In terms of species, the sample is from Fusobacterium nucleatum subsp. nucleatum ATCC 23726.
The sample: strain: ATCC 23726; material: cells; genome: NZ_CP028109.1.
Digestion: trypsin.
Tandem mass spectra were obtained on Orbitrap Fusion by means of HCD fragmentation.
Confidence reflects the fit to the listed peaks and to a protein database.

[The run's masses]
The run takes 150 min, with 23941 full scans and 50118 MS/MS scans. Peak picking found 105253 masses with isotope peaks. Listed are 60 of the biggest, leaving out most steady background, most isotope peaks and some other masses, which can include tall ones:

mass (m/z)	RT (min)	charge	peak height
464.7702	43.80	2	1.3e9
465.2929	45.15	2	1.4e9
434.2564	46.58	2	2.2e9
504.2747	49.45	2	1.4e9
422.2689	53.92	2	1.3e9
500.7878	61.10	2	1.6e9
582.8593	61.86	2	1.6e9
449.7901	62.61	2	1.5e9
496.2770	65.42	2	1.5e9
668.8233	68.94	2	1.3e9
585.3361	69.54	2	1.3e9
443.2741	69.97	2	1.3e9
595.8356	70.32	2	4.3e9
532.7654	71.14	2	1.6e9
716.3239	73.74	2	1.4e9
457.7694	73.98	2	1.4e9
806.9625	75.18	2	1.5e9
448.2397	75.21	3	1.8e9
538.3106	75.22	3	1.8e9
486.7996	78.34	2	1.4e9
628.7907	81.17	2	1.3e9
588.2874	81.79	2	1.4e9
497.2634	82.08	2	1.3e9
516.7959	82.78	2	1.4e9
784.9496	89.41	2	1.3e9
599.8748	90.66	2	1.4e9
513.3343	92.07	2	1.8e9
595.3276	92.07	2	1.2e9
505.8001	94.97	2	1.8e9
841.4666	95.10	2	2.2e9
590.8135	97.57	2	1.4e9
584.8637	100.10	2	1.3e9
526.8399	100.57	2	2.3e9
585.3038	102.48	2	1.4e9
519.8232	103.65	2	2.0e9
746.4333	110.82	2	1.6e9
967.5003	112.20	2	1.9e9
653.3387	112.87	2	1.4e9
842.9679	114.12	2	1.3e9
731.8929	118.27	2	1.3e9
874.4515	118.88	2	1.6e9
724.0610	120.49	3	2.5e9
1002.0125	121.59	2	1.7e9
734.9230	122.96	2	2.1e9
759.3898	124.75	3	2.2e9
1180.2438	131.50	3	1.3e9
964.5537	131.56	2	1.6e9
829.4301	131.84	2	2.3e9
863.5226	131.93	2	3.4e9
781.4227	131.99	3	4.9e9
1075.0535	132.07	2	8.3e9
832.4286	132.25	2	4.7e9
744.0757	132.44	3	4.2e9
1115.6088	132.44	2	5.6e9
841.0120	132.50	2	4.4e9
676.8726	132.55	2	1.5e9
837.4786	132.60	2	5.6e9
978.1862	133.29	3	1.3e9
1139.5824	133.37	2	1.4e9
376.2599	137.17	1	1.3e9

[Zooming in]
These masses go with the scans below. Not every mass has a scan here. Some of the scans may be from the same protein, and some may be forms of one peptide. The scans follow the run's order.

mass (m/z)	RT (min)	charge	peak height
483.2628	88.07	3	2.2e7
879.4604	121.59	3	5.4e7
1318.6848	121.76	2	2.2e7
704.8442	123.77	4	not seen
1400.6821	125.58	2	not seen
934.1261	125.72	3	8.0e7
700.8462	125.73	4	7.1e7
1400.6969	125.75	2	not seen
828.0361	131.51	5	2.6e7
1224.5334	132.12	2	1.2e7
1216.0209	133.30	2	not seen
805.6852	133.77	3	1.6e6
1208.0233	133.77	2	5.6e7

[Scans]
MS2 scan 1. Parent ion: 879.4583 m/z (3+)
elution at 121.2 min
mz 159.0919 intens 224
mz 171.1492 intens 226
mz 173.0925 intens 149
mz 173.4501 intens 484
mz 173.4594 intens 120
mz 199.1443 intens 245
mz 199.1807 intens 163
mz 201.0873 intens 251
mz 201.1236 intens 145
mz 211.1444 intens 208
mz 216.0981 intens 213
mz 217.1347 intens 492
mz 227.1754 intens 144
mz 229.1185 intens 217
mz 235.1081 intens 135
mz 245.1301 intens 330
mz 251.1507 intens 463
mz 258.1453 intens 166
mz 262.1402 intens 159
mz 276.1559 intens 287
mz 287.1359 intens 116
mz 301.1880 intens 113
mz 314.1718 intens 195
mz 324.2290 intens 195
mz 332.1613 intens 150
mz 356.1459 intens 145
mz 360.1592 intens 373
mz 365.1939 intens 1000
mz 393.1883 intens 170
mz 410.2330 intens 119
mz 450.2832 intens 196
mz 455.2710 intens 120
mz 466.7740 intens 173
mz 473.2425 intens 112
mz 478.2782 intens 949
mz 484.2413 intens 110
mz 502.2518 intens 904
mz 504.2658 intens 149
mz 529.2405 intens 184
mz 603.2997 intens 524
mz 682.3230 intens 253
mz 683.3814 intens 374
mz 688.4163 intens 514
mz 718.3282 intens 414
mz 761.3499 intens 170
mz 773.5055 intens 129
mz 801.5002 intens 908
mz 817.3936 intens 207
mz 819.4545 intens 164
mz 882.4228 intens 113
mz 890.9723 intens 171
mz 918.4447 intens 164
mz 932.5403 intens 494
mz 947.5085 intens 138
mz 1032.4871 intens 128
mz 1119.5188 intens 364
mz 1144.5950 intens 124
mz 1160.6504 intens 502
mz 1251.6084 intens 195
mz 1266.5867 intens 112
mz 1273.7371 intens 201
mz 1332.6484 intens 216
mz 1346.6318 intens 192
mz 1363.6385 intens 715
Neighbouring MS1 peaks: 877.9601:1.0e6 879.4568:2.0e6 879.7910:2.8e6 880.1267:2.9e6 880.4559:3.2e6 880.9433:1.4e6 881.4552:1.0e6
Interpretation: IHNIPLIMIDIPFSNTVDTPEEK, 0.99
From: R-phenyllactate dehydratase, medium subunit (fldB, D5RC20)
Peak assignments:
mz 159.0919 intens 224 = ?
mz 171.1492 intens 226 = ?
mz 173.0925 intens 149 = ?
mz 173.4501 intens 484 = ?
mz 173.4594 intens 120 = ?
mz 199.1443 intens 245 = ?
mz 199.1807 intens 163 = LI-CO internal
mz 201.0873 intens 251 = ?
mz 201.1236 intens 145 = TV internal
mz 211.1444 intens 208 = IP internal
mz 216.0981 intens 213 = NT internal
mz 217.1347 intens 492 = ?
mz 227.1754 intens 144 = LI internal
mz 229.1185 intens 217 = ID internal
mz 235.1081 intens 135 = FS internal
mz 245.1301 intens 330 = IM internal
mz 251.1507 intens 463 = b2
mz 258.1453 intens 166 = y2-H2O
mz 262.1402 intens 159 = ?
mz 276.1559 intens 287 = y2
mz 287.1359 intens 116 = ?
mz 301.1880 intens 113 = ?
mz 314.1718 intens 195 = ?
mz 324.2290 intens 195 = IPL internal
mz 332.1613 intens 150 = PFS internal
mz 356.1459 intens 145 = PEE internal
mz 360.1592 intens 373 = MID internal
mz 365.1939 intens 1000 = b3
mz 393.1883 intens 170 = ?
mz 410.2330 intens 119 = ?
mz 450.2832 intens 196 = a4
mz 455.2710 intens 120 = PLIM internal
mz 466.7740 intens 173 = b8++
mz 473.2425 intens 112 = IMID internal
mz 478.2782 intens 949 = b4
mz 484.2413 intens 110 = y4-H2O
mz 502.2518 intens 904 = y4
mz 504.2658 intens 149 = ?
mz 529.2405 intens 184 = ?
mz 603.2997 intens 524 = y5
mz 682.3230 intens 253 = y12++
mz 683.3814 intens 374 = PLIMID internal
mz 688.4163 intens 514 = b6
mz 718.3282 intens 414 = y6
mz 761.3499 intens 170 = ?
mz 773.5055 intens 129 = a7
mz 801.5002 intens 908 = b7
mz 817.3936 intens 207 = y7
mz 819.4545 intens 164 = ?
mz 882.4228 intens 113 = ?
mz 890.9723 intens 171 = ?
mz 918.4447 intens 164 = y8
mz 932.5403 intens 494 = b8
mz 947.5085 intens 138 = ?
mz 1032.4871 intens 128 = y9
mz 1119.5188 intens 364 = y10
mz 1144.5950 intens 124 = ?
mz 1160.6504 intens 502 = b10
mz 1251.6084 intens 195 = ?
mz 1266.5867 intens 112 = y11
mz 1273.7371 intens 201 = b11
mz 1332.6484 intens 216 = ?
mz 1346.6318 intens 192 = ?
mz 1363.6385 intens 715 = y12

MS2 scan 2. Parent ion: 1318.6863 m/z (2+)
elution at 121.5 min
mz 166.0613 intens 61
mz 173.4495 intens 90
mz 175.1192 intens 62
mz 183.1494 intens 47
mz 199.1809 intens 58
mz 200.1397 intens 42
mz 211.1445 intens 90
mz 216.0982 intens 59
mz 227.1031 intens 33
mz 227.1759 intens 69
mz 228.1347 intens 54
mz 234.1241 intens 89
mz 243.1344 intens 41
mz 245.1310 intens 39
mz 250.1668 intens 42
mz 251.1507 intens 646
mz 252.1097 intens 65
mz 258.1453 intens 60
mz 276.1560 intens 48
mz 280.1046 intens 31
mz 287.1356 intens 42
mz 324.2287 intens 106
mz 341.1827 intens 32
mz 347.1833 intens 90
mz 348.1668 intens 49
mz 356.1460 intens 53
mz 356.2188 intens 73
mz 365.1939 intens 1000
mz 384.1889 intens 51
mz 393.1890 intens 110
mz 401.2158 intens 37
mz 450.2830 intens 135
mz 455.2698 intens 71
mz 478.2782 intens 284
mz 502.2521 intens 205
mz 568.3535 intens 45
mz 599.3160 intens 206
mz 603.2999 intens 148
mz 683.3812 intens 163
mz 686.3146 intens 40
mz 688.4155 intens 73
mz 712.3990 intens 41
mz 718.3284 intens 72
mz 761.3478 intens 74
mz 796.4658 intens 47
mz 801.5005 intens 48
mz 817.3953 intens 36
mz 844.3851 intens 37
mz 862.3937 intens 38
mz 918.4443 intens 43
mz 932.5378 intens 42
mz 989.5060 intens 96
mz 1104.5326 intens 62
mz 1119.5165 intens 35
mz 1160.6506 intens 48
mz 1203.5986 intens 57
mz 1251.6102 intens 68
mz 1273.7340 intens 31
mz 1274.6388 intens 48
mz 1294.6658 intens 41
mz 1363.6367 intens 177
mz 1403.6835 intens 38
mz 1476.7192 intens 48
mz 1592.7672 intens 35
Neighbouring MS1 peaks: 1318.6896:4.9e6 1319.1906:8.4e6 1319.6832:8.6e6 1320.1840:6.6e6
Same neutral mass as scan 1, at another charge and at about the same time. Shared peaks include scan 1's y2, y4, y5, y6, y7, y8, y10 and y12.
Interpretation: IHNIPLIMIDIPFSNTVDTPEEK, 0.99
From: R-phenyllactate dehydratase, medium subunit (fldB, D5RC20)
Peak assignments:
mz 166.0613 intens 61 = ?
mz 173.4495 intens 90 = ?
mz 175.1192 intens 62 = ?
mz 183.1494 intens 47 = IP-CO internal
mz 199.1809 intens 58 = LI-CO internal
mz 200.1397 intens 42 = NI-CO internal
mz 211.1445 intens 90 = IP internal
mz 216.0982 intens 59 = NT internal
mz 227.1031 intens 33 = PE internal
mz 227.1759 intens 69 = LI internal
mz 228.1347 intens 54 = NI internal
mz 234.1241 intens 89 = ?
mz 243.1344 intens 41 = ?
mz 245.1310 intens 39 = IM internal
mz 250.1668 intens 42 = ?
mz 251.1507 intens 646 = b2
mz 252.1097 intens 65 = HN internal
mz 258.1453 intens 60 = y2-H2O
mz 276.1560 intens 48 = y2
mz 280.1046 intens 31 = ?
mz 287.1356 intens 42 = ?
mz 324.2287 intens 106 = IPL internal
mz 341.1827 intens 32 = ?
mz 347.1833 intens 90 = b3-H2O
mz 348.1668 intens 49 = b3-NH3
mz 356.1460 intens 53 = PEE internal
mz 356.2188 intens 73 = ?
mz 365.1939 intens 1000 = b3
mz 384.1889 intens 51 = ?
mz 393.1890 intens 110 = ?
mz 401.2158 intens 37 = ?
mz 450.2830 intens 135 = a4
mz 455.2698 intens 71 = PLIM internal
mz 478.2782 intens 284 = b4
mz 502.2521 intens 205 = y4
mz 568.3535 intens 45 = PLIMI internal
mz 599.3160 intens 206 = ?
mz 603.2999 intens 148 = y5
mz 683.3812 intens 163 = PLIMID internal
mz 686.3146 intens 40 = ?
mz 688.4155 intens 73 = b6
mz 712.3990 intens 41 = ?
mz 718.3284 intens 72 = y6
mz 761.3478 intens 74 = ?
mz 796.4658 intens 47 = ?
mz 801.5005 intens 48 = b7
mz 817.3953 intens 36 = y7
mz 844.3851 intens 37 = ?
mz 862.3937 intens 38 = ?
mz 918.4443 intens 43 = y8
mz 932.5378 intens 42 = b8
mz 989.5060 intens 96 = ?
mz 1104.5326 intens 62 = ?
mz 1119.5165 intens 35 = y10
mz 1160.6506 intens 48 = b10
mz 1203.5986 intens 57 = ?
mz 1251.6102 intens 68 = ?
mz 1273.7340 intens 31 = b11
mz 1274.6388 intens 48 = ?
mz 1294.6658 intens 41 = ?
mz 1363.6367 intens 177 = y12
mz 1403.6835 intens 38 = ?
mz 1476.7192 intens 48 = y13
mz 1592.7672 intens 35 = ?

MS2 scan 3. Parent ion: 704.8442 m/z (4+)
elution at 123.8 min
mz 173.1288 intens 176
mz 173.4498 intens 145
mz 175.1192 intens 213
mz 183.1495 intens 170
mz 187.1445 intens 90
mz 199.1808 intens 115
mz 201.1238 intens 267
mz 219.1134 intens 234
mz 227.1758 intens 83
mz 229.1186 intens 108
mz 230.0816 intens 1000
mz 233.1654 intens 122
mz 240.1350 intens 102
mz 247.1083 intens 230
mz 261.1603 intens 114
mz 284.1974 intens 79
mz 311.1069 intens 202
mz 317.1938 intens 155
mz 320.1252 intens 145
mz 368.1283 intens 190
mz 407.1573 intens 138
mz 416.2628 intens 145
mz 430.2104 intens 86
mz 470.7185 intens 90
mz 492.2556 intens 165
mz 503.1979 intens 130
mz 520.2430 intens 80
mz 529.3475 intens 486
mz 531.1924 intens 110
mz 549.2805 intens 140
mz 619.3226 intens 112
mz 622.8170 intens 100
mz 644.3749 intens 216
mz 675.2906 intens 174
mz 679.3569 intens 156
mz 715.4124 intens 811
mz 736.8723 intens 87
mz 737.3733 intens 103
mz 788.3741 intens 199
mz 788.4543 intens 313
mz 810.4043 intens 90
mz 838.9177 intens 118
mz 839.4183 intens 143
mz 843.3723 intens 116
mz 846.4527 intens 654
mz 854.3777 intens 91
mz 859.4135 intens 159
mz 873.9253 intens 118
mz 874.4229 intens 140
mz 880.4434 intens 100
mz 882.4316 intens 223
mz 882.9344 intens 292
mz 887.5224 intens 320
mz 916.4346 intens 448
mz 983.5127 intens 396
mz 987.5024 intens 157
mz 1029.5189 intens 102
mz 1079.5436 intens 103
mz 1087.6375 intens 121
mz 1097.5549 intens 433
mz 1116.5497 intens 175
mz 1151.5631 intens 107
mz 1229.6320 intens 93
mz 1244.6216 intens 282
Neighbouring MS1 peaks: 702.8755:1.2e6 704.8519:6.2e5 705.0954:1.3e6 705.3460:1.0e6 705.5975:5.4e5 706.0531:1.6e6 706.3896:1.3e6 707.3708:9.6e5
Interpretation: YM(ox)GYKPSPLSGFDLFNHMADIVAAR, 0.99
From: R-phenyllactate dehydratase, medium subunit (fldB, D5RC20)
Peak assignments:
mz 173.1288 intens 176 = LS-CO internal
mz 173.4498 intens 145 = ?
mz 175.1192 intens 213 = y1
mz 183.1495 intens 170 = ?
mz 187.1445 intens 90 = ?
mz 199.1808 intens 115 = ?
mz 201.1238 intens 267 = LS internal
mz 219.1134 intens 234 = ?
mz 227.1758 intens 83 = ?
mz 229.1186 intens 108 = DL internal
mz 230.0816 intens 1000 = ?
mz 233.1654 intens 122 = LF-CO internal
mz 240.1350 intens 102 = ?
mz 247.1083 intens 230 = b2-CH4SO
mz 261.1603 intens 114 = LF internal
mz 284.1974 intens 79 = IVA internal
mz 311.1069 intens 202 = b2
mz 317.1938 intens 155 = y3
mz 320.1252 intens 145 = GFD internal
mz 368.1283 intens 190 = b3
mz 407.1573 intens 138 = SGFD internal
mz 416.2628 intens 145 = y4
mz 430.2104 intens 86 = ?
mz 470.7185 intens 90 = b8++
mz 492.2556 intens 165 = y9++
mz 503.1979 intens 130 = a4
mz 520.2430 intens 80 = ?
mz 529.3475 intens 486 = y5
mz 531.1924 intens 110 = b4
mz 549.2805 intens 140 = y10++
mz 619.3226 intens 112 = ?
mz 622.8170 intens 100 = y11++
mz 644.3749 intens 216 = y6
mz 675.2906 intens 174 = ?
mz 679.3569 intens 156 = y12++
mz 715.4124 intens 811 = y7
mz 736.8723 intens 87 = y13++
mz 737.3733 intens 103 = y13++ M+1
mz 788.3741 intens 199 = ?
mz 788.4543 intens 313 = ?
mz 810.4043 intens 90 = y14++
mz 838.9177 intens 118 = y15++
mz 839.4183 intens 143 = y15++ M+1
mz 843.3723 intens 116 = b7
mz 846.4527 intens 654 = y8
mz 854.3777 intens 91 = ?
mz 859.4135 intens 159 = ?
mz 873.9253 intens 118 = y16-NH3++
mz 874.4229 intens 140 = y16-NH3++ M+1
mz 880.4434 intens 100 = ?
mz 882.4316 intens 223 = y16++
mz 882.9344 intens 292 = y16++ M+1
mz 887.5224 intens 320 = ?
mz 916.4346 intens 448 = ?
mz 983.5127 intens 396 = y9
mz 987.5024 intens 157 = y18++
mz 1029.5189 intens 102 = ?
mz 1079.5436 intens 103 = y20++
mz 1087.6375 intens 121 = ?
mz 1097.5549 intens 433 = y10
mz 1116.5497 intens 175 = ?
mz 1151.5631 intens 107 = ?
mz 1229.6320 intens 93 = ?
mz 1244.6216 intens 282 = y11

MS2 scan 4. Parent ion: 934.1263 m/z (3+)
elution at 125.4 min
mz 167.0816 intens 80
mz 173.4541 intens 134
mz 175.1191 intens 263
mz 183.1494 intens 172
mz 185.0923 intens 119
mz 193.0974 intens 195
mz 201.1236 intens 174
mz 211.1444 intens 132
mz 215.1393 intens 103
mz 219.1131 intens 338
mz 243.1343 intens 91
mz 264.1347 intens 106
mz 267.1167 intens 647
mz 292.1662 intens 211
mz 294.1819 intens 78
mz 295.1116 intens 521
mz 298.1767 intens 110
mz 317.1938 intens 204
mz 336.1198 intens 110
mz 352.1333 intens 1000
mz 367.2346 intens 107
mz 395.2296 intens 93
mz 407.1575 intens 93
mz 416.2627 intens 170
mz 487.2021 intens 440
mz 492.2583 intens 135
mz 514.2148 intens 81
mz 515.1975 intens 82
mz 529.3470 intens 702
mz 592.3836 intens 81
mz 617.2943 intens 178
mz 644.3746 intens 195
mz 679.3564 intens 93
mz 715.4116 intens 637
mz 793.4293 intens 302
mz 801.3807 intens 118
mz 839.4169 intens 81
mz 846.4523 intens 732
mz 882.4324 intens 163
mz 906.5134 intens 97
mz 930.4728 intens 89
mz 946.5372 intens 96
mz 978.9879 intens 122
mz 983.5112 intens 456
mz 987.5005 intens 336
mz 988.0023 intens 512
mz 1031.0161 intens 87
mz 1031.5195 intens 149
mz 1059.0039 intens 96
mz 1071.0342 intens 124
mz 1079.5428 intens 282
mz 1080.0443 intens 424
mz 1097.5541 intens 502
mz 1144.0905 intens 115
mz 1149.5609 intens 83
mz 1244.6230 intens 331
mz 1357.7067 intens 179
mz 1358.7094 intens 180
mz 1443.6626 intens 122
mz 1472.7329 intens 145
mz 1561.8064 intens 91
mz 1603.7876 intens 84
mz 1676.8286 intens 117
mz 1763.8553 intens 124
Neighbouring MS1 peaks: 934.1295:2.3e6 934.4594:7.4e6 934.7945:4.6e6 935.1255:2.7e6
Against scan 3, this peptide measures about 15.99 Da lighter. The peaks in common include scan 3's y9, y9++, y10, y11, y12++, y16++, y18++ and y20++. Moved by the same mass: that scan's b2 to 295.1116, b3 to 352.1333, b4 to 515.1975.
Interpretation: YMGYKPSPLSGFDLFNHMADIVAAR, 0.99
From: R-phenyllactate dehydratase, medium subunit (fldB, D5RC20)
Peak assignments:
mz 167.0816 intens 80 = PS-H2O internal
mz 173.4541 intens 134 = ?
mz 175.1191 intens 263 = y1
mz 183.1494 intens 172 = PL-CO internal
mz 185.0923 intens 119 = PS internal
mz 193.0974 intens 195 = ?
mz 201.1236 intens 174 = LS internal
mz 211.1444 intens 132 = PL internal
mz 215.1393 intens 103 = ?
mz 219.1131 intens 338 = ?
mz 243.1343 intens 91 = ?
mz 264.1347 intens 106 = ?
mz 267.1167 intens 647 = a2
mz 292.1662 intens 211 = YK internal
mz 294.1819 intens 78 = ?
mz 295.1116 intens 521 = b2
mz 298.1767 intens 110 = SPL internal
mz 317.1938 intens 204 = y3
mz 336.1198 intens 110 = ?
mz 352.1333 intens 1000 = b3
mz 367.2346 intens 107 = ?
mz 395.2296 intens 93 = PSPL internal
mz 407.1575 intens 93 = SGFD internal
mz 416.2627 intens 170 = y4
mz 487.2021 intens 440 = a4
mz 492.2583 intens 135 = y9++
mz 514.2148 intens 81 = ?
mz 515.1975 intens 82 = b4
mz 529.3470 intens 702 = y5
mz 592.3836 intens 81 = ?
mz 617.2943 intens 178 = PLSGFD internal
mz 644.3746 intens 195 = y6
mz 679.3564 intens 93 = y12++
mz 715.4116 intens 637 = y7
mz 793.4293 intens 302 = ?
mz 801.3807 intens 118 = ?
mz 839.4169 intens 81 = ?
mz 846.4523 intens 732 = y8
mz 882.4324 intens 163 = y16++
mz 906.5134 intens 97 = ?
mz 930.4728 intens 89 = ?
mz 946.5372 intens 96 = ?
mz 978.9879 intens 122 = y18-NH3++
mz 983.5112 intens 456 = y9
mz 987.5005 intens 336 = y18++
mz 988.0023 intens 512 = y18++ M+1
mz 1031.0161 intens 87 = y19++
mz 1031.5195 intens 149 = y19++ M+1
mz 1059.0039 intens 96 = ?
mz 1071.0342 intens 124 = y20-NH3++
mz 1079.5428 intens 282 = y20++
mz 1080.0443 intens 424 = y20++ M+1
mz 1097.5541 intens 502 = y10
mz 1144.0905 intens 115 = ?
mz 1149.5609 intens 83 = ?
mz 1244.6230 intens 331 = y11
mz 1357.7067 intens 179 = y12
mz 1358.7094 intens 180 = y12 M+1
mz 1443.6626 intens 122 = b13
mz 1472.7329 intens 145 = y13
mz 1561.8064 intens 91 = ?
mz 1603.7876 intens 84 = ?
mz 1676.8286 intens 117 = y15
mz 1763.8553 intens 124 = y16

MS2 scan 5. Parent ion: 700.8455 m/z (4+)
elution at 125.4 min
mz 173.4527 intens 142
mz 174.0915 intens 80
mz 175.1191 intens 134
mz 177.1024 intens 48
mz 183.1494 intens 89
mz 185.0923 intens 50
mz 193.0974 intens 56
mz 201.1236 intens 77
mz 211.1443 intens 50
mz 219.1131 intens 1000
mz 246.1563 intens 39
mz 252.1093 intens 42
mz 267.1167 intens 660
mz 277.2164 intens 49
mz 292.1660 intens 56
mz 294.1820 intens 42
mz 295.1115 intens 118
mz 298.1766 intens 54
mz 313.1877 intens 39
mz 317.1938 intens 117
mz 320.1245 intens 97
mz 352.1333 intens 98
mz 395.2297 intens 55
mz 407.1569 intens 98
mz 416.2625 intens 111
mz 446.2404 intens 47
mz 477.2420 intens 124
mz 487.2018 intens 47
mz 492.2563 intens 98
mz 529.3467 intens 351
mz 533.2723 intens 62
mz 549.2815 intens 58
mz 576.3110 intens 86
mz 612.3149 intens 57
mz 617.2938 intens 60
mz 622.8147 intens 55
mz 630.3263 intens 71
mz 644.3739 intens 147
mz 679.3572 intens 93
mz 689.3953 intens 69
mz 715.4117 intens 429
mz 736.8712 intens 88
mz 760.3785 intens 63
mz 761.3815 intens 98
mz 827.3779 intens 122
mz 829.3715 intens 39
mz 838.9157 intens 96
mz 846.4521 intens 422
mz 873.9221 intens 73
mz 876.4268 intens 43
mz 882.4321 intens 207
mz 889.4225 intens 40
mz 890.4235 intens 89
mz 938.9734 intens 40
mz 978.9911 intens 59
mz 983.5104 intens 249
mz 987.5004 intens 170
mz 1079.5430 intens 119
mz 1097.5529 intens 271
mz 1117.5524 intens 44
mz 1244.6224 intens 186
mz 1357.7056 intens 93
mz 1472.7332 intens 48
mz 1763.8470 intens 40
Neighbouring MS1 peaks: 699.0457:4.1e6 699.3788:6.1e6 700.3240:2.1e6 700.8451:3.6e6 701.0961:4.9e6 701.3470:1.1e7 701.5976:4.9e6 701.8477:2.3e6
Same neutral mass as scan 4, at another charge and at about the same time. Recurring here: that scan's y11, y12, y12++, y13, y16, y16++, y18++ and y20++.
Interpretation: YMGYKPSPLSGFDLFNHMADIVAAR, 0.99
From: R-phenyllactate dehydratase, medium subunit (fldB, D5RC20)
Peak assignments:
mz 173.4527 intens 142 = ?
mz 174.0915 intens 80 = ?
mz 175.1191 intens 134 = y1
mz 177.1024 intens 48 = ?
mz 183.1494 intens 89 = PL-CO internal
mz 185.0923 intens 50 = PS internal
mz 193.0974 intens 56 = ?
mz 201.1236 intens 77 = LS internal
mz 211.1443 intens 50 = PL internal
mz 219.1131 intens 1000 = ?
mz 246.1563 intens 39 = y2
mz 252.1093 intens 42 = NH internal
mz 267.1167 intens 660 = a2
mz 277.2164 intens 49 = ?
mz 292.1660 intens 56 = YK internal
mz 294.1820 intens 42 = ?
mz 295.1115 intens 118 = b2
mz 298.1766 intens 54 = SPL internal
mz 313.1877 intens 39 = KPS internal
mz 317.1938 intens 117 = y3
mz 320.1245 intens 97 = GFD internal
mz 352.1333 intens 98 = b3
mz 395.2297 intens 55 = PSPL internal
mz 407.1569 intens 98 = SGFD internal
mz 416.2625 intens 111 = y4
mz 446.2404 intens 47 = GYKP internal
mz 477.2420 intens 124 = ?
mz 487.2018 intens 47 = ?
mz 492.2563 intens 98 = y9++
mz 529.3467 intens 351 = y5
mz 533.2723 intens 62 = ?
mz 549.2815 intens 58 = y10++
mz 576.3110 intens 86 = ?
mz 612.3149 intens 57 = ?
mz 617.2938 intens 60 = PLSGFD internal
mz 622.8147 intens 55 = y11++
mz 630.3263 intens 71 = ?
mz 644.3739 intens 147 = y6
mz 679.3572 intens 93 = y12++
mz 689.3953 intens 69 = ?
mz 715.4117 intens 429 = y7
mz 736.8712 intens 88 = y13++
mz 760.3785 intens 63 = ?
mz 761.3815 intens 98 = ?
mz 827.3779 intens 122 = b7
mz 829.3715 intens 39 = ?
mz 838.9157 intens 96 = y15++
mz 846.4521 intens 422 = y8
mz 873.9221 intens 73 = y16-NH3++
mz 876.4268 intens 43 = ?
mz 882.4321 intens 207 = y16++
mz 889.4225 intens 40 = ?
mz 890.4235 intens 89 = ?
mz 938.9734 intens 40 = y17++
mz 978.9911 intens 59 = y18-NH3++
mz 983.5104 intens 249 = y9
mz 987.5004 intens 170 = y18++
mz 1079.5430 intens 119 = y20++
mz 1097.5529 intens 271 = y10
mz 1117.5524 intens 44 = ?
mz 1244.6224 intens 186 = y11
mz 1357.7056 intens 93 = y12
mz 1472.7332 intens 48 = y13
mz 1763.8470 intens 40 = y16

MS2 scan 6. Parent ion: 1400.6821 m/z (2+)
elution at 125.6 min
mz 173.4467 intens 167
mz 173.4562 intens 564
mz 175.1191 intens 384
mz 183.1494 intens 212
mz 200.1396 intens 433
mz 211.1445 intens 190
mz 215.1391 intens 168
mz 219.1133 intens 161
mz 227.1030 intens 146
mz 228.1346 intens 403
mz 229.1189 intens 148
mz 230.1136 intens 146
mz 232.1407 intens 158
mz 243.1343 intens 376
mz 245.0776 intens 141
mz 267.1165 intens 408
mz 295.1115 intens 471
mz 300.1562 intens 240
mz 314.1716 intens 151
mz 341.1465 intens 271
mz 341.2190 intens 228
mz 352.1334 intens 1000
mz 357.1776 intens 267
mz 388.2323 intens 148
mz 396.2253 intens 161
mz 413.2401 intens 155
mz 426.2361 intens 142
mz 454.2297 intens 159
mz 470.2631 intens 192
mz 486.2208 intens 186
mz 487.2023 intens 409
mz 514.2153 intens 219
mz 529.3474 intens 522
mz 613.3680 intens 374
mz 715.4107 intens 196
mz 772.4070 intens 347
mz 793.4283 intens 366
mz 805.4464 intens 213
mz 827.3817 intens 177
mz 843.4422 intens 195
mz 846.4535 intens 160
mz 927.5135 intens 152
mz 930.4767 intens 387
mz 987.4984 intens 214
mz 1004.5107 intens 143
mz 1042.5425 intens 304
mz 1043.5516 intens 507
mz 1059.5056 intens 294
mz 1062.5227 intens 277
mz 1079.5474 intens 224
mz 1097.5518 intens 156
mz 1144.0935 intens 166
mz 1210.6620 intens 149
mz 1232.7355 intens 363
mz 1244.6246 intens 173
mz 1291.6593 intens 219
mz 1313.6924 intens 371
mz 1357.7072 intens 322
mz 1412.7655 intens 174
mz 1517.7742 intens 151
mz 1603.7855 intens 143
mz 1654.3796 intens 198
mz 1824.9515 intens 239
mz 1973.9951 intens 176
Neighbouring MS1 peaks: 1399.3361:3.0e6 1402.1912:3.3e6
The same neutral mass as scan 5, at another charge and at about the same time. Shared peaks include scan 5's y5, y7, y8, y10, y11, y12, y18++ and y20++.
Interpretation: YMGYKPSPLSGFDLFNHMADIVAAR, 0.90
From: R-phenyllactate dehydratase, medium subunit (fldB, D5RC20)
Peak assignments:
mz 173.4467 intens 167 = ?
mz 173.4562 intens 564 = ?
mz 175.1191 intens 384 = y1
mz 183.1494 intens 212 = ?
mz 200.1396 intens 433 = ?
mz 211.1445 intens 190 = ?
mz 215.1391 intens 168 = ?
mz 219.1133 intens 161 = ?
mz 227.1030 intens 146 = ?
mz 228.1346 intens 403 = ?
mz 229.1189 intens 148 = ?
mz 230.1136 intens 146 = ?
mz 232.1407 intens 158 = ?
mz 243.1343 intens 376 = ?
mz 245.0776 intens 141 = ?
mz 267.1165 intens 408 = a2
mz 295.1115 intens 471 = b2
mz 300.1562 intens 240 = ADI internal
mz 314.1716 intens 151 = ?
mz 341.1465 intens 271 = ?
mz 341.2190 intens 228 = ?
mz 352.1334 intens 1000 = b3
mz 357.1776 intens 267 = ?
mz 388.2323 intens 148 = ?
mz 396.2253 intens 161 = ?
mz 413.2401 intens 155 = ?
mz 426.2361 intens 142 = ?
mz 454.2297 intens 159 = ?
mz 470.2631 intens 192 = ?
mz 486.2208 intens 186 = ?
mz 487.2023 intens 409 = ?
mz 514.2153 intens 219 = ?
mz 529.3474 intens 522 = y5
mz 613.3680 intens 374 = ?
mz 715.4107 intens 196 = y7
mz 772.4070 intens 347 = ?
mz 793.4283 intens 366 = ?
mz 805.4464 intens 213 = ?
mz 827.3817 intens 177 = b7
mz 843.4422 intens 195 = ?
mz 846.4535 intens 160 = y8
mz 927.5135 intens 152 = ?
mz 930.4767 intens 387 = ?
mz 987.4984 intens 214 = y18++
mz 1004.5107 intens 143 = ?
mz 1042.5425 intens 304 = ?
mz 1043.5516 intens 507 = ?
mz 1059.5056 intens 294 = ?
mz 1062.5227 intens 277 = ?
mz 1079.5474 intens 224 = y20++
mz 1097.5518 intens 156 = y10
mz 1144.0935 intens 166 = ?
mz 1210.6620 intens 149 = ?
mz 1232.7355 intens 363 = ?
mz 1244.6246 intens 173 = y11
mz 1291.6593 intens 219 = ?
mz 1313.6924 intens 371 = ?
mz 1357.7072 intens 322 = y12
mz 1412.7655 intens 174 = ?
mz 1517.7742 intens 151 = ?
mz 1603.7855 intens 143 = ?
mz 1654.3796 intens 198 = ?
mz 1824.9515 intens 239 = ?
mz 1973.9951 intens 176 = y18

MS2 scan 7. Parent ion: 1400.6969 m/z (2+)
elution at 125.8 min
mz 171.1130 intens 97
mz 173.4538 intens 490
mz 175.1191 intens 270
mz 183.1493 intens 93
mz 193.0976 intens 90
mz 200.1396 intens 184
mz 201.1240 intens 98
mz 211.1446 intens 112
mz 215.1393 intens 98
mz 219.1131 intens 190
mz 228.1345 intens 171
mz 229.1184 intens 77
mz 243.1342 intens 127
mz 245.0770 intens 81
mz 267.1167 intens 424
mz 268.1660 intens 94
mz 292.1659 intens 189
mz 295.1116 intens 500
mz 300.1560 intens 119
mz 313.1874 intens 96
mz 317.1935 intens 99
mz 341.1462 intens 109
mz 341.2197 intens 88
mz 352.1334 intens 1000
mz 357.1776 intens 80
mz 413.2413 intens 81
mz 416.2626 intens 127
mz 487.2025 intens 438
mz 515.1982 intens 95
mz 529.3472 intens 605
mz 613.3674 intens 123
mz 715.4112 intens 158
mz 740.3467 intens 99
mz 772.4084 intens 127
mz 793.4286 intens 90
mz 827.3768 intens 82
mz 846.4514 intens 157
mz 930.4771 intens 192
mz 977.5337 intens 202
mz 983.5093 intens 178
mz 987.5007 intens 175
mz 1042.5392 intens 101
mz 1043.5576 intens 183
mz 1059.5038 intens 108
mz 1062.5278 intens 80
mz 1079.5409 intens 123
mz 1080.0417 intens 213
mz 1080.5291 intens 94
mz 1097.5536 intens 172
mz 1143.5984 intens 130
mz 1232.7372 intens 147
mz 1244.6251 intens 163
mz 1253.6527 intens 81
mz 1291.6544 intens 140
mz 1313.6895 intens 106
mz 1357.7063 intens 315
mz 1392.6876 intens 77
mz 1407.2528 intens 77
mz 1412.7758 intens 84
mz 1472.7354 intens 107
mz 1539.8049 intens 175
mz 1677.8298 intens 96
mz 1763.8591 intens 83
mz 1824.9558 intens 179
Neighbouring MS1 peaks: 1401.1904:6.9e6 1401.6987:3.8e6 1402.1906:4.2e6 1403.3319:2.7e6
Same neutral mass as scan 4, at another charge and at about the same time. The peaks in common include that scan's y9, y10, y11, y12, y13, y16, y18++ and y20++.
Interpretation: YMGYKPSPLSGFDLFNHMADIVAAR, 0.90
From: R-phenyllactate dehydratase, medium subunit (fldB, D5RC20)
Peak assignments:
mz 171.1130 intens 97 = VA internal
mz 173.4538 intens 490 = ?
mz 175.1191 intens 270 = y1
mz 183.1493 intens 93 = PL-CO internal
mz 193.0976 intens 90 = ?
mz 200.1396 intens 184 = ?
mz 201.1240 intens 98 = LS internal
mz 211.1446 intens 112 = PL internal
mz 215.1393 intens 98 = ?
mz 219.1131 intens 190 = ?
mz 228.1345 intens 171 = ?
mz 229.1184 intens 77 = DL internal
mz 243.1342 intens 127 = ?
mz 245.0770 intens 81 = ?
mz 267.1167 intens 424 = a2
mz 268.1660 intens 94 = ?
mz 292.1659 intens 189 = YK internal
mz 295.1116 intens 500 = b2
mz 300.1560 intens 119 = ADI internal
mz 313.1874 intens 96 = KPS internal
mz 317.1935 intens 99 = y3
mz 341.1462 intens 109 = ?
mz 341.2197 intens 88 = ?
mz 352.1334 intens 1000 = b3
mz 357.1776 intens 80 = ?
mz 413.2413 intens 81 = ?
mz 416.2626 intens 127 = y4
mz 487.2025 intens 438 = a4
mz 515.1982 intens 95 = b4
mz 529.3472 intens 605 = y5
mz 613.3674 intens 123 = ?
mz 715.4112 intens 158 = y7
mz 740.3467 intens 99 = b6
mz 772.4084 intens 127 = ?
mz 793.4286 intens 90 = ?
mz 827.3768 intens 82 = b7
mz 846.4514 intens 157 = y8
mz 930.4771 intens 192 = ?
mz 977.5337 intens 202 = ?
mz 983.5093 intens 178 = y9
mz 987.5007 intens 175 = y18++
mz 1042.5392 intens 101 = ?
mz 1043.5576 intens 183 = ?
mz 1059.5038 intens 108 = ?
mz 1062.5278 intens 80 = ?
mz 1079.5409 intens 123 = y20++
mz 1080.0417 intens 213 = y20++ M+1
mz 1080.5291 intens 94 = y10-NH3
mz 1097.5536 intens 172 = y10
mz 1143.5984 intens 130 = y21++
mz 1232.7372 intens 147 = ?
mz 1244.6251 intens 163 = y11
mz 1253.6527 intens 81 = ?
mz 1291.6544 intens 140 = ?
mz 1313.6895 intens 106 = ?
mz 1357.7063 intens 315 = y12
mz 1392.6876 intens 77 = ?
mz 1407.2528 intens 77 = ?
mz 1412.7758 intens 84 = ?
mz 1472.7354 intens 107 = y13
mz 1539.8049 intens 175 = ?
mz 1677.8298 intens 96 = ?
mz 1763.8591 intens 83 = y16
mz 1824.9558 intens 179 = ?

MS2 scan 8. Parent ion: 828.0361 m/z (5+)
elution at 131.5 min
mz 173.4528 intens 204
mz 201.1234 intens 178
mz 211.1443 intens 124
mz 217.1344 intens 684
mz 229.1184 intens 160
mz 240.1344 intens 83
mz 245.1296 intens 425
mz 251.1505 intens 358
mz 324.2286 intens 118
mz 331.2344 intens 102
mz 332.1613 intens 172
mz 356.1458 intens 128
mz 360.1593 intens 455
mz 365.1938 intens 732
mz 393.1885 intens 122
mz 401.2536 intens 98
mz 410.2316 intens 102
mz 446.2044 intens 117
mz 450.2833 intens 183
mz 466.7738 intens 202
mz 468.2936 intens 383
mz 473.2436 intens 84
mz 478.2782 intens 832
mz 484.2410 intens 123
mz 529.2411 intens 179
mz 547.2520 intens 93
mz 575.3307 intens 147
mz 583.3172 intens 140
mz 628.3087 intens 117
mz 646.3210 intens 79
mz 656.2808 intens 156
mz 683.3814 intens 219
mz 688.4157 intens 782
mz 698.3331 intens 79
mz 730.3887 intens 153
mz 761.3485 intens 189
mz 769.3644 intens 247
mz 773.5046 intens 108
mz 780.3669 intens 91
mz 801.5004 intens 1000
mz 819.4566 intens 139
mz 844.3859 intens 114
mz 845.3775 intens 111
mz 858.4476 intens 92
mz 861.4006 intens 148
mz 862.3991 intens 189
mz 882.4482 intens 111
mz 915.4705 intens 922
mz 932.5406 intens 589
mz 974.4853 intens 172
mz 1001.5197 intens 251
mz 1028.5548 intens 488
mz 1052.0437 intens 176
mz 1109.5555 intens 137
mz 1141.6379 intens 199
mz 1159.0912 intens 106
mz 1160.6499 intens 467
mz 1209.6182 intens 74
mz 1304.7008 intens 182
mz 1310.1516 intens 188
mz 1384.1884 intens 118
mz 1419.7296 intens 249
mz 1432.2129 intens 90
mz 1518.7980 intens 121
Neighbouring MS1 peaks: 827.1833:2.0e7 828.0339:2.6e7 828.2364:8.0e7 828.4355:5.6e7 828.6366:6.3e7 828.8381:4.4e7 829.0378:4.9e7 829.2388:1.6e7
Relative to scan 2, the neutral mass is about 1499.79 Da heavier. Shared peaks include scan 2's b2, b3, b4, b6, b7, b8 and b10.
Interpretation: IHNIPLIMIDIPFSNTVDTPEEKVDYLIGQFDHAIK, 0.99
From: R-phenyllactate dehydratase, medium subunit (fldB, D5RC20)
Peak assignments:
mz 173.4528 intens 204 = ?
mz 201.1234 intens 178 = TV internal
mz 211.1443 intens 124 = IP internal
mz 217.1344 intens 684 = PF-CO internal
mz 229.1184 intens 160 = ID internal
mz 240.1344 intens 83 = ?
mz 245.1296 intens 425 = PF internal
mz 251.1505 intens 358 = b2
mz 324.2286 intens 118 = IPL internal
mz 331.2344 intens 102 = y3
mz 332.1613 intens 172 = PFS internal
mz 356.1458 intens 128 = PEE internal
mz 360.1593 intens 455 = MID internal
mz 365.1938 intens 732 = b3
mz 393.1885 intens 122 = ?
mz 401.2536 intens 98 = b7++
mz 410.2316 intens 102 = ?
mz 446.2044 intens 117 = PFSN internal
mz 450.2833 intens 183 = y4-H2O
mz 466.7738 intens 202 = b8++
mz 468.2936 intens 383 = y4
mz 473.2436 intens 84 = IMID internal
mz 478.2782 intens 832 = b4
mz 484.2410 intens 123 = PEEK internal
mz 529.2411 intens 179 = ?
mz 547.2520 intens 93 = PFSNT internal
mz 575.3307 intens 147 = b5
mz 583.3172 intens 140 = y5
mz 628.3087 intens 117 = ?
mz 646.3210 intens 79 = PFSNTV internal
mz 656.2808 intens 156 = ?
mz 683.3814 intens 219 = PLIMID internal
mz 688.4157 intens 782 = b6
mz 698.3331 intens 79 = PEEKVD internal
mz 730.3887 intens 153 = y6
mz 761.3485 intens 189 = ?
mz 769.3644 intens 247 = ?
mz 773.5046 intens 108 = a7
mz 780.3669 intens 91 = ?
mz 801.5004 intens 1000 = b7
mz 819.4566 intens 139 = ?
mz 844.3859 intens 114 = ?
mz 845.3775 intens 111 = ?
mz 858.4476 intens 92 = y7
mz 861.4006 intens 148 = ?
mz 862.3991 intens 189 = ?
mz 882.4482 intens 111 = ?
mz 915.4705 intens 922 = y8
mz 932.5406 intens 589 = b8
mz 974.4853 intens 172 = ?
mz 1001.5197 intens 251 = y17++
mz 1028.5548 intens 488 = y9
mz 1052.0437 intens 176 = y18++
mz 1109.5555 intens 137 = y19++
mz 1141.6379 intens 199 = y10
mz 1159.0912 intens 106 = y20++
mz 1160.6499 intens 467 = b10
mz 1209.6182 intens 74 = y21++
mz 1304.7008 intens 182 = y11
mz 1310.1516 intens 188 = y23++
mz 1384.1884 intens 118 = ?
mz 1419.7296 intens 249 = y12
mz 1432.2129 intens 90 = y25++
mz 1518.7980 intens 121 = y13

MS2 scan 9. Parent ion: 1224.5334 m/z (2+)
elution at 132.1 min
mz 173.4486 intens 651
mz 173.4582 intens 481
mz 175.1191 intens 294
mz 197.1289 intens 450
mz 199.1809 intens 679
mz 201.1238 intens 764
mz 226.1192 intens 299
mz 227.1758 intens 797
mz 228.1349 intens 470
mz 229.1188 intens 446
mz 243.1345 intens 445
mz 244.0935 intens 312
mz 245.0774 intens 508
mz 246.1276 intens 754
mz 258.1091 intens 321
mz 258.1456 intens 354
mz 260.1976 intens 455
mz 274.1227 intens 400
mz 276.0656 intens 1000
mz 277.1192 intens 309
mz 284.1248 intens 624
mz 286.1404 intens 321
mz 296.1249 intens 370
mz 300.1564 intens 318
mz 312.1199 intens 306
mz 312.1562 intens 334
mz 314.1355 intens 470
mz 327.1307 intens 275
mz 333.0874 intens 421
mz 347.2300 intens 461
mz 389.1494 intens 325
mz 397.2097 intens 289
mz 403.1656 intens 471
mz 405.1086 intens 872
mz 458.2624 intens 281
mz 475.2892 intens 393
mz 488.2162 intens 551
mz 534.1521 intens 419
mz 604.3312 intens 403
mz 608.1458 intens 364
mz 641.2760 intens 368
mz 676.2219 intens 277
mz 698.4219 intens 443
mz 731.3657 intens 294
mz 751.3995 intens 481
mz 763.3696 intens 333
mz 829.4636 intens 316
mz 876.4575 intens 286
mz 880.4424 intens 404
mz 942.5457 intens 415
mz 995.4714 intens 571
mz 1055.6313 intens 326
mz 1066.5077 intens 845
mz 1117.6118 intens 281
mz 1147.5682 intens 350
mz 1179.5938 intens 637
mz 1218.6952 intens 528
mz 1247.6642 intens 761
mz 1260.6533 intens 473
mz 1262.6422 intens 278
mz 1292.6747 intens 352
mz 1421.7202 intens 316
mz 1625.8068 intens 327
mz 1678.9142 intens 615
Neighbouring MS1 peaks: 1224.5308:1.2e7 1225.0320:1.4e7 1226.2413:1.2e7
Interpretation: C(cam)DEEAAM(ox)GFELLADEFEQSIK, 0.99
From: R-phenyllactate dehydratase, medium subunit (fldB, D5RC20)
Peak assignments:
mz 173.4486 intens 651 = ?
mz 173.4582 intens 481 = ?
mz 175.1191 intens 294 = ?
mz 197.1289 intens 450 = ?
mz 199.1809 intens 679 = ?
mz 201.1238 intens 764 = ?
mz 226.1192 intens 299 = ?
mz 227.1758 intens 797 = ?
mz 228.1349 intens 470 = ?
mz 229.1188 intens 446 = ?
mz 243.1345 intens 445 = ?
mz 244.0935 intens 312 = ?
mz 245.0774 intens 508 = ?
mz 246.1276 intens 754 = ?
mz 258.1091 intens 321 = ?
mz 258.1456 intens 354 = ?
mz 260.1976 intens 455 = y2
mz 274.1227 intens 400 = ?
mz 276.0656 intens 1000 = b2
mz 277.1192 intens 309 = ?
mz 284.1248 intens 624 = ?
mz 286.1404 intens 321 = ?
mz 296.1249 intens 370 = ?
mz 300.1564 intens 318 = LAD internal
mz 312.1199 intens 306 = ?
mz 312.1562 intens 334 = ?
mz 314.1355 intens 470 = ?
mz 327.1307 intens 275 = ?
mz 333.0874 intens 421 = ?
mz 347.2300 intens 461 = y3
mz 389.1494 intens 325 = ?
mz 397.2097 intens 289 = ?
mz 403.1656 intens 471 = ?
mz 405.1086 intens 872 = b3
mz 458.2624 intens 281 = y4-NH3
mz 475.2892 intens 393 = y4
mz 488.2162 intens 551 = ?
mz 534.1521 intens 419 = b4
mz 604.3312 intens 403 = y5
mz 608.1458 intens 364 = ?
mz 641.2760 intens 368 = ?
mz 676.2219 intens 277 = b6
mz 698.4219 intens 443 = ?
mz 731.3657 intens 294 = ?
mz 751.3995 intens 481 = y6
mz 763.3696 intens 333 = ?
mz 829.4636 intens 316 = ?
mz 876.4575 intens 286 = ?
mz 880.4424 intens 404 = y7
mz 942.5457 intens 415 = ?
mz 995.4714 intens 571 = y8
mz 1055.6313 intens 326 = ?
mz 1066.5077 intens 845 = y9
mz 1117.6118 intens 281 = ?
mz 1147.5682 intens 350 = ?
mz 1179.5938 intens 637 = y10
mz 1218.6952 intens 528 = ?
mz 1247.6642 intens 761 = ?
mz 1260.6533 intens 473 = ?
mz 1262.6422 intens 278 = ?
mz 1292.6747 intens 352 = y11
mz 1421.7202 intens 316 = y12
mz 1625.8068 intens 327 = y14
mz 1678.9142 intens 615 = ?

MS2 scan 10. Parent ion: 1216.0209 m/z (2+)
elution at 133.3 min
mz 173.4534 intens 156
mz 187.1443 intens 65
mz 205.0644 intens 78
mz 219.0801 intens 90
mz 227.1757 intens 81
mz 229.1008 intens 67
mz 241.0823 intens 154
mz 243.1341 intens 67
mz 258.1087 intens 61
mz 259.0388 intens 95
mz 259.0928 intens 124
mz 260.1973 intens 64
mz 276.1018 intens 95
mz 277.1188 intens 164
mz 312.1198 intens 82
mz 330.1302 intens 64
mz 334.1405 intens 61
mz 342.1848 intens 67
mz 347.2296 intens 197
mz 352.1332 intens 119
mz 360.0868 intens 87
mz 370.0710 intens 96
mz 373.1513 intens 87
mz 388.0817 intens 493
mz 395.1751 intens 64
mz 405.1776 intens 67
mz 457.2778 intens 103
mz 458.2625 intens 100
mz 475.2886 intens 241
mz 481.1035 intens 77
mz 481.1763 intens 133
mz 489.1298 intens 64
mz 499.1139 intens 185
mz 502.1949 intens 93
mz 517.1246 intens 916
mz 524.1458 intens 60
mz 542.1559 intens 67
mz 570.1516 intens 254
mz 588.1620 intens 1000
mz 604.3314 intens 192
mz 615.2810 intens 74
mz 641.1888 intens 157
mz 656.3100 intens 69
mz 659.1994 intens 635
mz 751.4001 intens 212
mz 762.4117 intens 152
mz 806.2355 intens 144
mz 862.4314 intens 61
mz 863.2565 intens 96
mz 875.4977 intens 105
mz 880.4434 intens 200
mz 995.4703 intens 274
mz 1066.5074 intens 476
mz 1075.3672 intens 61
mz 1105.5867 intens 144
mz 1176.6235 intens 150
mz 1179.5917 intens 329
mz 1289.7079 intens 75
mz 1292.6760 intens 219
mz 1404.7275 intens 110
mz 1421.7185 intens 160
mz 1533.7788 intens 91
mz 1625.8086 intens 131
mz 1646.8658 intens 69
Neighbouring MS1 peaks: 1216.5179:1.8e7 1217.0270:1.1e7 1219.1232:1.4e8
Against scan 9, the neutral mass is about 17.03 Da lighter. The peaks in common include that scan's y6, y7, y8, y9, y10, y11, y12 and y14. Shifted by that mass: that scan's b2 to 259.0388, b3 to 388.0817, b4 to 517.1246, b6 to 659.1994.
Interpretation: C(pyrocam)DEEAAM(ox)GFELLADEFEQSIK, 0.75
From: R-phenyllactate dehydratase, medium subunit (fldB, D5RC20), if the peptide is right
Peak assignments:
mz 173.4534 intens 156 = ?
mz 187.1443 intens 65 = ?
mz 205.0644 intens 78 = M(ox)G internal
mz 219.0801 intens 90 = AM(ox) internal
mz 227.1757 intens 81 = LL internal
mz 229.1008 intens 67 = ?
mz 241.0823 intens 154 = EE-H2O internal
mz 243.1341 intens 67 = EL internal
mz 258.1087 intens 61 = EQ internal
mz 259.0388 intens 95 = b2
mz 259.0928 intens 124 = EE internal
mz 260.1973 intens 64 = y2
mz 276.1018 intens 95 = AM(ox)G internal
mz 277.1188 intens 164 = FE internal
mz 312.1198 intens 82 = EEA-H2O internal
mz 330.1302 intens 64 = EEA internal
mz 334.1405 intens 61 = GFE internal
mz 342.1848 intens 67 = ?
mz 347.2296 intens 197 = y3
mz 352.1332 intens 119 = M(ox)GF internal
mz 360.0868 intens 87 = a3
mz 370.0710 intens 96 = b3-H2O
mz 373.1513 intens 87 = ?
mz 388.0817 intens 493 = b3
mz 395.1751 intens 64 = ?
mz 405.1776 intens 67 = FEQ internal
mz 457.2778 intens 103 = y4-H2O
mz 458.2625 intens 100 = y4-NH3
mz 475.2886 intens 241 = y4
mz 481.1035 intens 77 = ?
mz 481.1763 intens 133 = M(ox)GFE internal
mz 489.1298 intens 64 = a4
mz 499.1139 intens 185 = b4-H2O
mz 502.1949 intens 93 = ?
mz 517.1246 intens 916 = b4
mz 524.1458 intens 60 = ?
mz 542.1559 intens 67 = ?
mz 570.1516 intens 254 = b5-H2O
mz 588.1620 intens 1000 = b5
mz 604.3314 intens 192 = y5
mz 615.2810 intens 74 = ?
mz 641.1888 intens 157 = b6-H2O
mz 656.3100 intens 69 = ?
mz 659.1994 intens 635 = b6
mz 751.4001 intens 212 = y6
mz 762.4117 intens 152 = ?
mz 806.2355 intens 144 = b7
mz 862.4314 intens 61 = y7-H2O
mz 863.2565 intens 96 = b8
mz 875.4977 intens 105 = ?
mz 880.4434 intens 200 = y7
mz 995.4703 intens 274 = y8
mz 1066.5074 intens 476 = y9
mz 1075.3672 intens 61 = b10-CH4SO
mz 1105.5867 intens 144 = ?
mz 1176.6235 intens 150 = ?
mz 1179.5917 intens 329 = y10
mz 1289.7079 intens 75 = ?
mz 1292.6760 intens 219 = y11
mz 1404.7275 intens 110 = ?
mz 1421.7185 intens 160 = y12
mz 1533.7788 intens 91 = ?
mz 1625.8086 intens 131 = y14
mz 1646.8658 intens 69 = ?

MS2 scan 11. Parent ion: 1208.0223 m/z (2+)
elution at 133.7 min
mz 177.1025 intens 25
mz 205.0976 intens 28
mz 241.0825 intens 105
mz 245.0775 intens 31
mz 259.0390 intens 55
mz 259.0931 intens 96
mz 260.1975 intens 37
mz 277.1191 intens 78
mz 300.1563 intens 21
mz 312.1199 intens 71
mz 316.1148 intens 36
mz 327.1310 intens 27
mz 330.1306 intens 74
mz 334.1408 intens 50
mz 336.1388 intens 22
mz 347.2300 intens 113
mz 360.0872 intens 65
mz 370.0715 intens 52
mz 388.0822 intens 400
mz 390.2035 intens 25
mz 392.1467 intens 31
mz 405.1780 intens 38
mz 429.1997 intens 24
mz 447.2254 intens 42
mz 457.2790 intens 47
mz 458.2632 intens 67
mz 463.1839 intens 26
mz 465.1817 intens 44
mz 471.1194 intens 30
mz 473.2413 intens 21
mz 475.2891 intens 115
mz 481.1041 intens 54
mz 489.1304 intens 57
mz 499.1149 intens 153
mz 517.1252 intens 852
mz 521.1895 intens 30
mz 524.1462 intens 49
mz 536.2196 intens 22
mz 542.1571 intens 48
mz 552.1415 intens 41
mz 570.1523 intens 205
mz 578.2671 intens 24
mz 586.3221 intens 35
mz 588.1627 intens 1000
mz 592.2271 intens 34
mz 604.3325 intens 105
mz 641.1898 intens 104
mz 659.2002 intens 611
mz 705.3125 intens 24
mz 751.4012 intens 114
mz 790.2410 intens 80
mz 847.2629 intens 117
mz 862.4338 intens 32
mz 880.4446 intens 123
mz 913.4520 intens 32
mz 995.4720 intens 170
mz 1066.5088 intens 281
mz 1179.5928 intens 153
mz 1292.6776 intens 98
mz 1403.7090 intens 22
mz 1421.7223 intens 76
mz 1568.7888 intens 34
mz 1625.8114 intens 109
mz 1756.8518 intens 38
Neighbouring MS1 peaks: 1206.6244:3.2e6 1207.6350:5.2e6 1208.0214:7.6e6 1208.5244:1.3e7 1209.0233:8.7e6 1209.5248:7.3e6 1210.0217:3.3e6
Against scan 9, this peptide measures about 33.02 Da lighter. The peaks in common include scan 9's y6, y7, y8, y9, y10, y11, y12 and y14.
Interpretation: C(pyrocam)DEEAAMGFELLADEFEQSIK, 0.75
From: R-phenyllactate dehydratase, medium subunit (fldB, D5RC20), if the peptide is right
Peak assignments:
mz 177.1025 intens 25 = GF-CO internal
mz 205.0976 intens 28 = GF internal
mz 241.0825 intens 105 = EE-H2O internal
mz 245.0775 intens 31 = DE internal
mz 259.0390 intens 55 = b2
mz 259.0931 intens 96 = EE internal
mz 260.1975 intens 37 = y2
mz 277.1191 intens 78 = FE internal
mz 300.1563 intens 21 = LAD internal
mz 312.1199 intens 71 = EEA-H2O internal
mz 316.1148 intens 36 = ADE internal
mz 327.1310 intens 27 = ?
mz 330.1306 intens 74 = EEA internal
mz 334.1408 intens 50 = GFE internal
mz 336.1388 intens 22 = MGF internal
mz 347.2300 intens 113 = y3
mz 360.0872 intens 65 = a3
mz 370.0715 intens 52 = b3-H2O
mz 388.0822 intens 400 = b3
mz 390.2035 intens 25 = FEL internal
mz 392.1467 intens 31 = DEF internal
mz 405.1780 intens 38 = FEQ internal
mz 429.1997 intens 24 = LADE internal
mz 447.2254 intens 42 = GFEL internal
mz 457.2790 intens 47 = y4-H2O
mz 458.2632 intens 67 = y4-NH3
mz 463.1839 intens 26 = ADEF internal
mz 465.1817 intens 44 = MGFE internal
mz 471.1194 intens 30 = ?
mz 473.2413 intens 21 = ?
mz 475.2891 intens 115 = y4
mz 481.1041 intens 54 = ?
mz 489.1304 intens 57 = a4
mz 499.1149 intens 153 = b4-H2O
mz 517.1252 intens 852 = b4
mz 521.1895 intens 30 = DEFE internal
mz 524.1462 intens 49 = ?
mz 536.2196 intens 22 = ?
mz 542.1571 intens 48 = ?
mz 552.1415 intens 41 = ?
mz 570.1523 intens 205 = b5-H2O
mz 578.2671 intens 24 = ?
mz 586.3221 intens 35 = y5-H2O
mz 588.1627 intens 1000 = b5
mz 592.2271 intens 34 = ?
mz 604.3325 intens 105 = y5
mz 641.1898 intens 104 = b6-H2O
mz 659.2002 intens 611 = b6
mz 705.3125 intens 24 = ?
mz 751.4012 intens 114 = y6
mz 790.2410 intens 80 = b7
mz 847.2629 intens 117 = b8
mz 862.4338 intens 32 = y7-H2O
mz 880.4446 intens 123 = y7
mz 913.4520 intens 32 = ?
mz 995.4720 intens 170 = y8
mz 1066.5088 intens 281 = y9
mz 1179.5928 intens 153 = y10
mz 1292.6776 intens 98 = y11
mz 1403.7090 intens 22 = y12-H2O
mz 1421.7223 intens 76 = y12
mz 1568.7888 intens 34 = y13
mz 1625.8114 intens 109 = y14
mz 1756.8518 intens 38 = y15

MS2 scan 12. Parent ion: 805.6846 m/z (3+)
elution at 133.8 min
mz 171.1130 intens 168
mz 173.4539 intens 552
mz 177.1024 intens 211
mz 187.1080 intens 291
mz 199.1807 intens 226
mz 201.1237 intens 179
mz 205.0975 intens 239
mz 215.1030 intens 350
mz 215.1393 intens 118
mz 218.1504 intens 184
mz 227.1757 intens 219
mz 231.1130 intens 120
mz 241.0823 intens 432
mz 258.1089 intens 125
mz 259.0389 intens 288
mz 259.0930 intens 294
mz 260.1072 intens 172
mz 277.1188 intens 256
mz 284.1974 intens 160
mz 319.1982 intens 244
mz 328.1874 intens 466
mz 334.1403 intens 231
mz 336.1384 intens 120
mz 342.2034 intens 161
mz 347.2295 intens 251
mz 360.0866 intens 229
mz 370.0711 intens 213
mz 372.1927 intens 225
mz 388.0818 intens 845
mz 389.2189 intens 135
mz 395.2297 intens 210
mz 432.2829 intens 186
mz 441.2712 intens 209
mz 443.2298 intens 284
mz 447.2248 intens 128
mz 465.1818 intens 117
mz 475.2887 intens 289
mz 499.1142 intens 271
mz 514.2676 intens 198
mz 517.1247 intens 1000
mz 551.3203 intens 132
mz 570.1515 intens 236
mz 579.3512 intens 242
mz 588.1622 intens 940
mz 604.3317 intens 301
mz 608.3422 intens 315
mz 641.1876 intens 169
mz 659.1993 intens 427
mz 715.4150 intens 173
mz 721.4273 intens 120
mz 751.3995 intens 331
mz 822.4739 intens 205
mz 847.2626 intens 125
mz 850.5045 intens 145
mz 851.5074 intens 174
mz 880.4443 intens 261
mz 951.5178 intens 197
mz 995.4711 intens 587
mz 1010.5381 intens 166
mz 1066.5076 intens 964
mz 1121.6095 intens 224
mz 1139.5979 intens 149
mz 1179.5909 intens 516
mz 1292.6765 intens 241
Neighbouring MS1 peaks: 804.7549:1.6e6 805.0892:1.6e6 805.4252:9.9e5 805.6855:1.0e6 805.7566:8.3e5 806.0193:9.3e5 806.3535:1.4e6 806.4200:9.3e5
Against scan 9, this peptide measures about 33.02 Da lighter. Shared peaks include scan 9's y4, y5, y6, y7, y8, y9, y10 and y11.
Interpretation: C(pyrocam)DEEAAMGFELLADEFEQSIK, 0.75
From: R-phenyllactate dehydratase, medium subunit (fldB, D5RC20), if the peptide is right
Peak assignments:
mz 171.1130 intens 168 = ?
mz 173.4539 intens 552 = ?
mz 177.1024 intens 211 = GF-CO internal
mz 187.1080 intens 291 = ?
mz 199.1807 intens 226 = LL-CO internal
mz 201.1237 intens 179 = SI internal
mz 205.0975 intens 239 = GF internal
mz 215.1030 intens 350 = ?
mz 215.1393 intens 118 = ?
mz 218.1504 intens 184 = ?
mz 227.1757 intens 219 = LL internal
mz 231.1130 intens 120 = ?
mz 241.0823 intens 432 = EE-H2O internal
mz 258.1089 intens 125 = EQ internal
mz 259.0389 intens 288 = b2
mz 259.0930 intens 294 = EE internal
mz 260.1072 intens 172 = AMG internal
mz 277.1188 intens 256 = FE internal
mz 284.1974 intens 160 = ?
mz 319.1982 intens 244 = ?
mz 328.1874 intens 466 = ?
mz 334.1403 intens 231 = GFE internal
mz 336.1384 intens 120 = MGF internal
mz 342.2034 intens 161 = ?
mz 347.2295 intens 251 = y3
mz 360.0866 intens 229 = a3
mz 370.0711 intens 213 = b3-H2O
mz 372.1927 intens 225 = ?
mz 388.0818 intens 845 = b3
mz 389.2189 intens 135 = ?
mz 395.2297 intens 210 = ?
mz 432.2829 intens 186 = ?
mz 441.2712 intens 209 = ?
mz 443.2298 intens 284 = ?
mz 447.2248 intens 128 = GFEL internal
mz 465.1818 intens 117 = MGFE internal
mz 475.2887 intens 289 = y4
mz 499.1142 intens 271 = b4-H2O
mz 514.2676 intens 198 = ?
mz 517.1247 intens 1000 = b4
mz 551.3203 intens 132 = ?
mz 570.1515 intens 236 = b5-H2O
mz 579.3512 intens 242 = ?
mz 588.1622 intens 940 = b5
mz 604.3317 intens 301 = y5
mz 608.3422 intens 315 = ?
mz 641.1876 intens 169 = b6-H2O
mz 659.1993 intens 427 = b6
mz 715.4150 intens 173 = ?
mz 721.4273 intens 120 = ?
mz 751.3995 intens 331 = y6
mz 822.4739 intens 205 = ?
mz 847.2626 intens 125 = b8
mz 850.5045 intens 145 = ?
mz 851.5074 intens 174 = ?
mz 880.4443 intens 261 = y7
mz 951.5178 intens 197 = ?
mz 995.4711 intens 587 = y8
mz 1010.5381 intens 166 = ?
mz 1066.5076 intens 964 = y9
mz 1121.6095 intens 224 = ?
mz 1139.5979 intens 149 = ?
mz 1179.5909 intens 516 = y10
mz 1292.6765 intens 241 = y11

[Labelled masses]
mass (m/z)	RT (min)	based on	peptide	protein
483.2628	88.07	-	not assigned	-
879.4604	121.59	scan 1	IHNIPLIMIDIPFSNTVDTPEEK	fldB
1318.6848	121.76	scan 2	IHNIPLIMIDIPFSNTVDTPEEK	fldB
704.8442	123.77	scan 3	YM(ox)GYKPSPLSGFDLFNHMADIVAAR	fldB
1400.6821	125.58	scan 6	YMGYKPSPLSGFDLFNHMADIVAAR	fldB
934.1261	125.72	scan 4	YMGYKPSPLSGFDLFNHMADIVAAR	fldB
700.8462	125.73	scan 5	YMGYKPSPLSGFDLFNHMADIVAAR	fldB
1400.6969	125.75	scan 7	YMGYKPSPLSGFDLFNHMADIVAAR	fldB
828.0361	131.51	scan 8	IHNIPLIMIDIPFSNTVDTPEEKVDYLIGQFDHAIK	fldB
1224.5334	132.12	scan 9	C(cam)DEEAAM(ox)GFELLADEFEQSIK	fldB
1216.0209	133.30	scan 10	C(pyrocam)DEEAAM(ox)GFELLADEFEQSIK (uncertain)	fldB, if the peptide is right
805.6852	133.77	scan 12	C(pyrocam)DEEAAMGFELLADEFEQSIK (uncertain)	fldB, if the peptide is right
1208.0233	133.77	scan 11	C(pyrocam)DEEAAMGFELLADEFEQSIK (uncertain)	fldB, if the peptide is right

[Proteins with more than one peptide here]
- Scans 1, 2, 3, 4, 5, 6, 7, 8 and 9: 4 peptides of R-phenyllactate dehydratase, medium subunit (fldB, D5RC20). These scans cover residues 145-180 and 215-260 of its 442 residues. Scans 10, 11 and 12 may belong here too.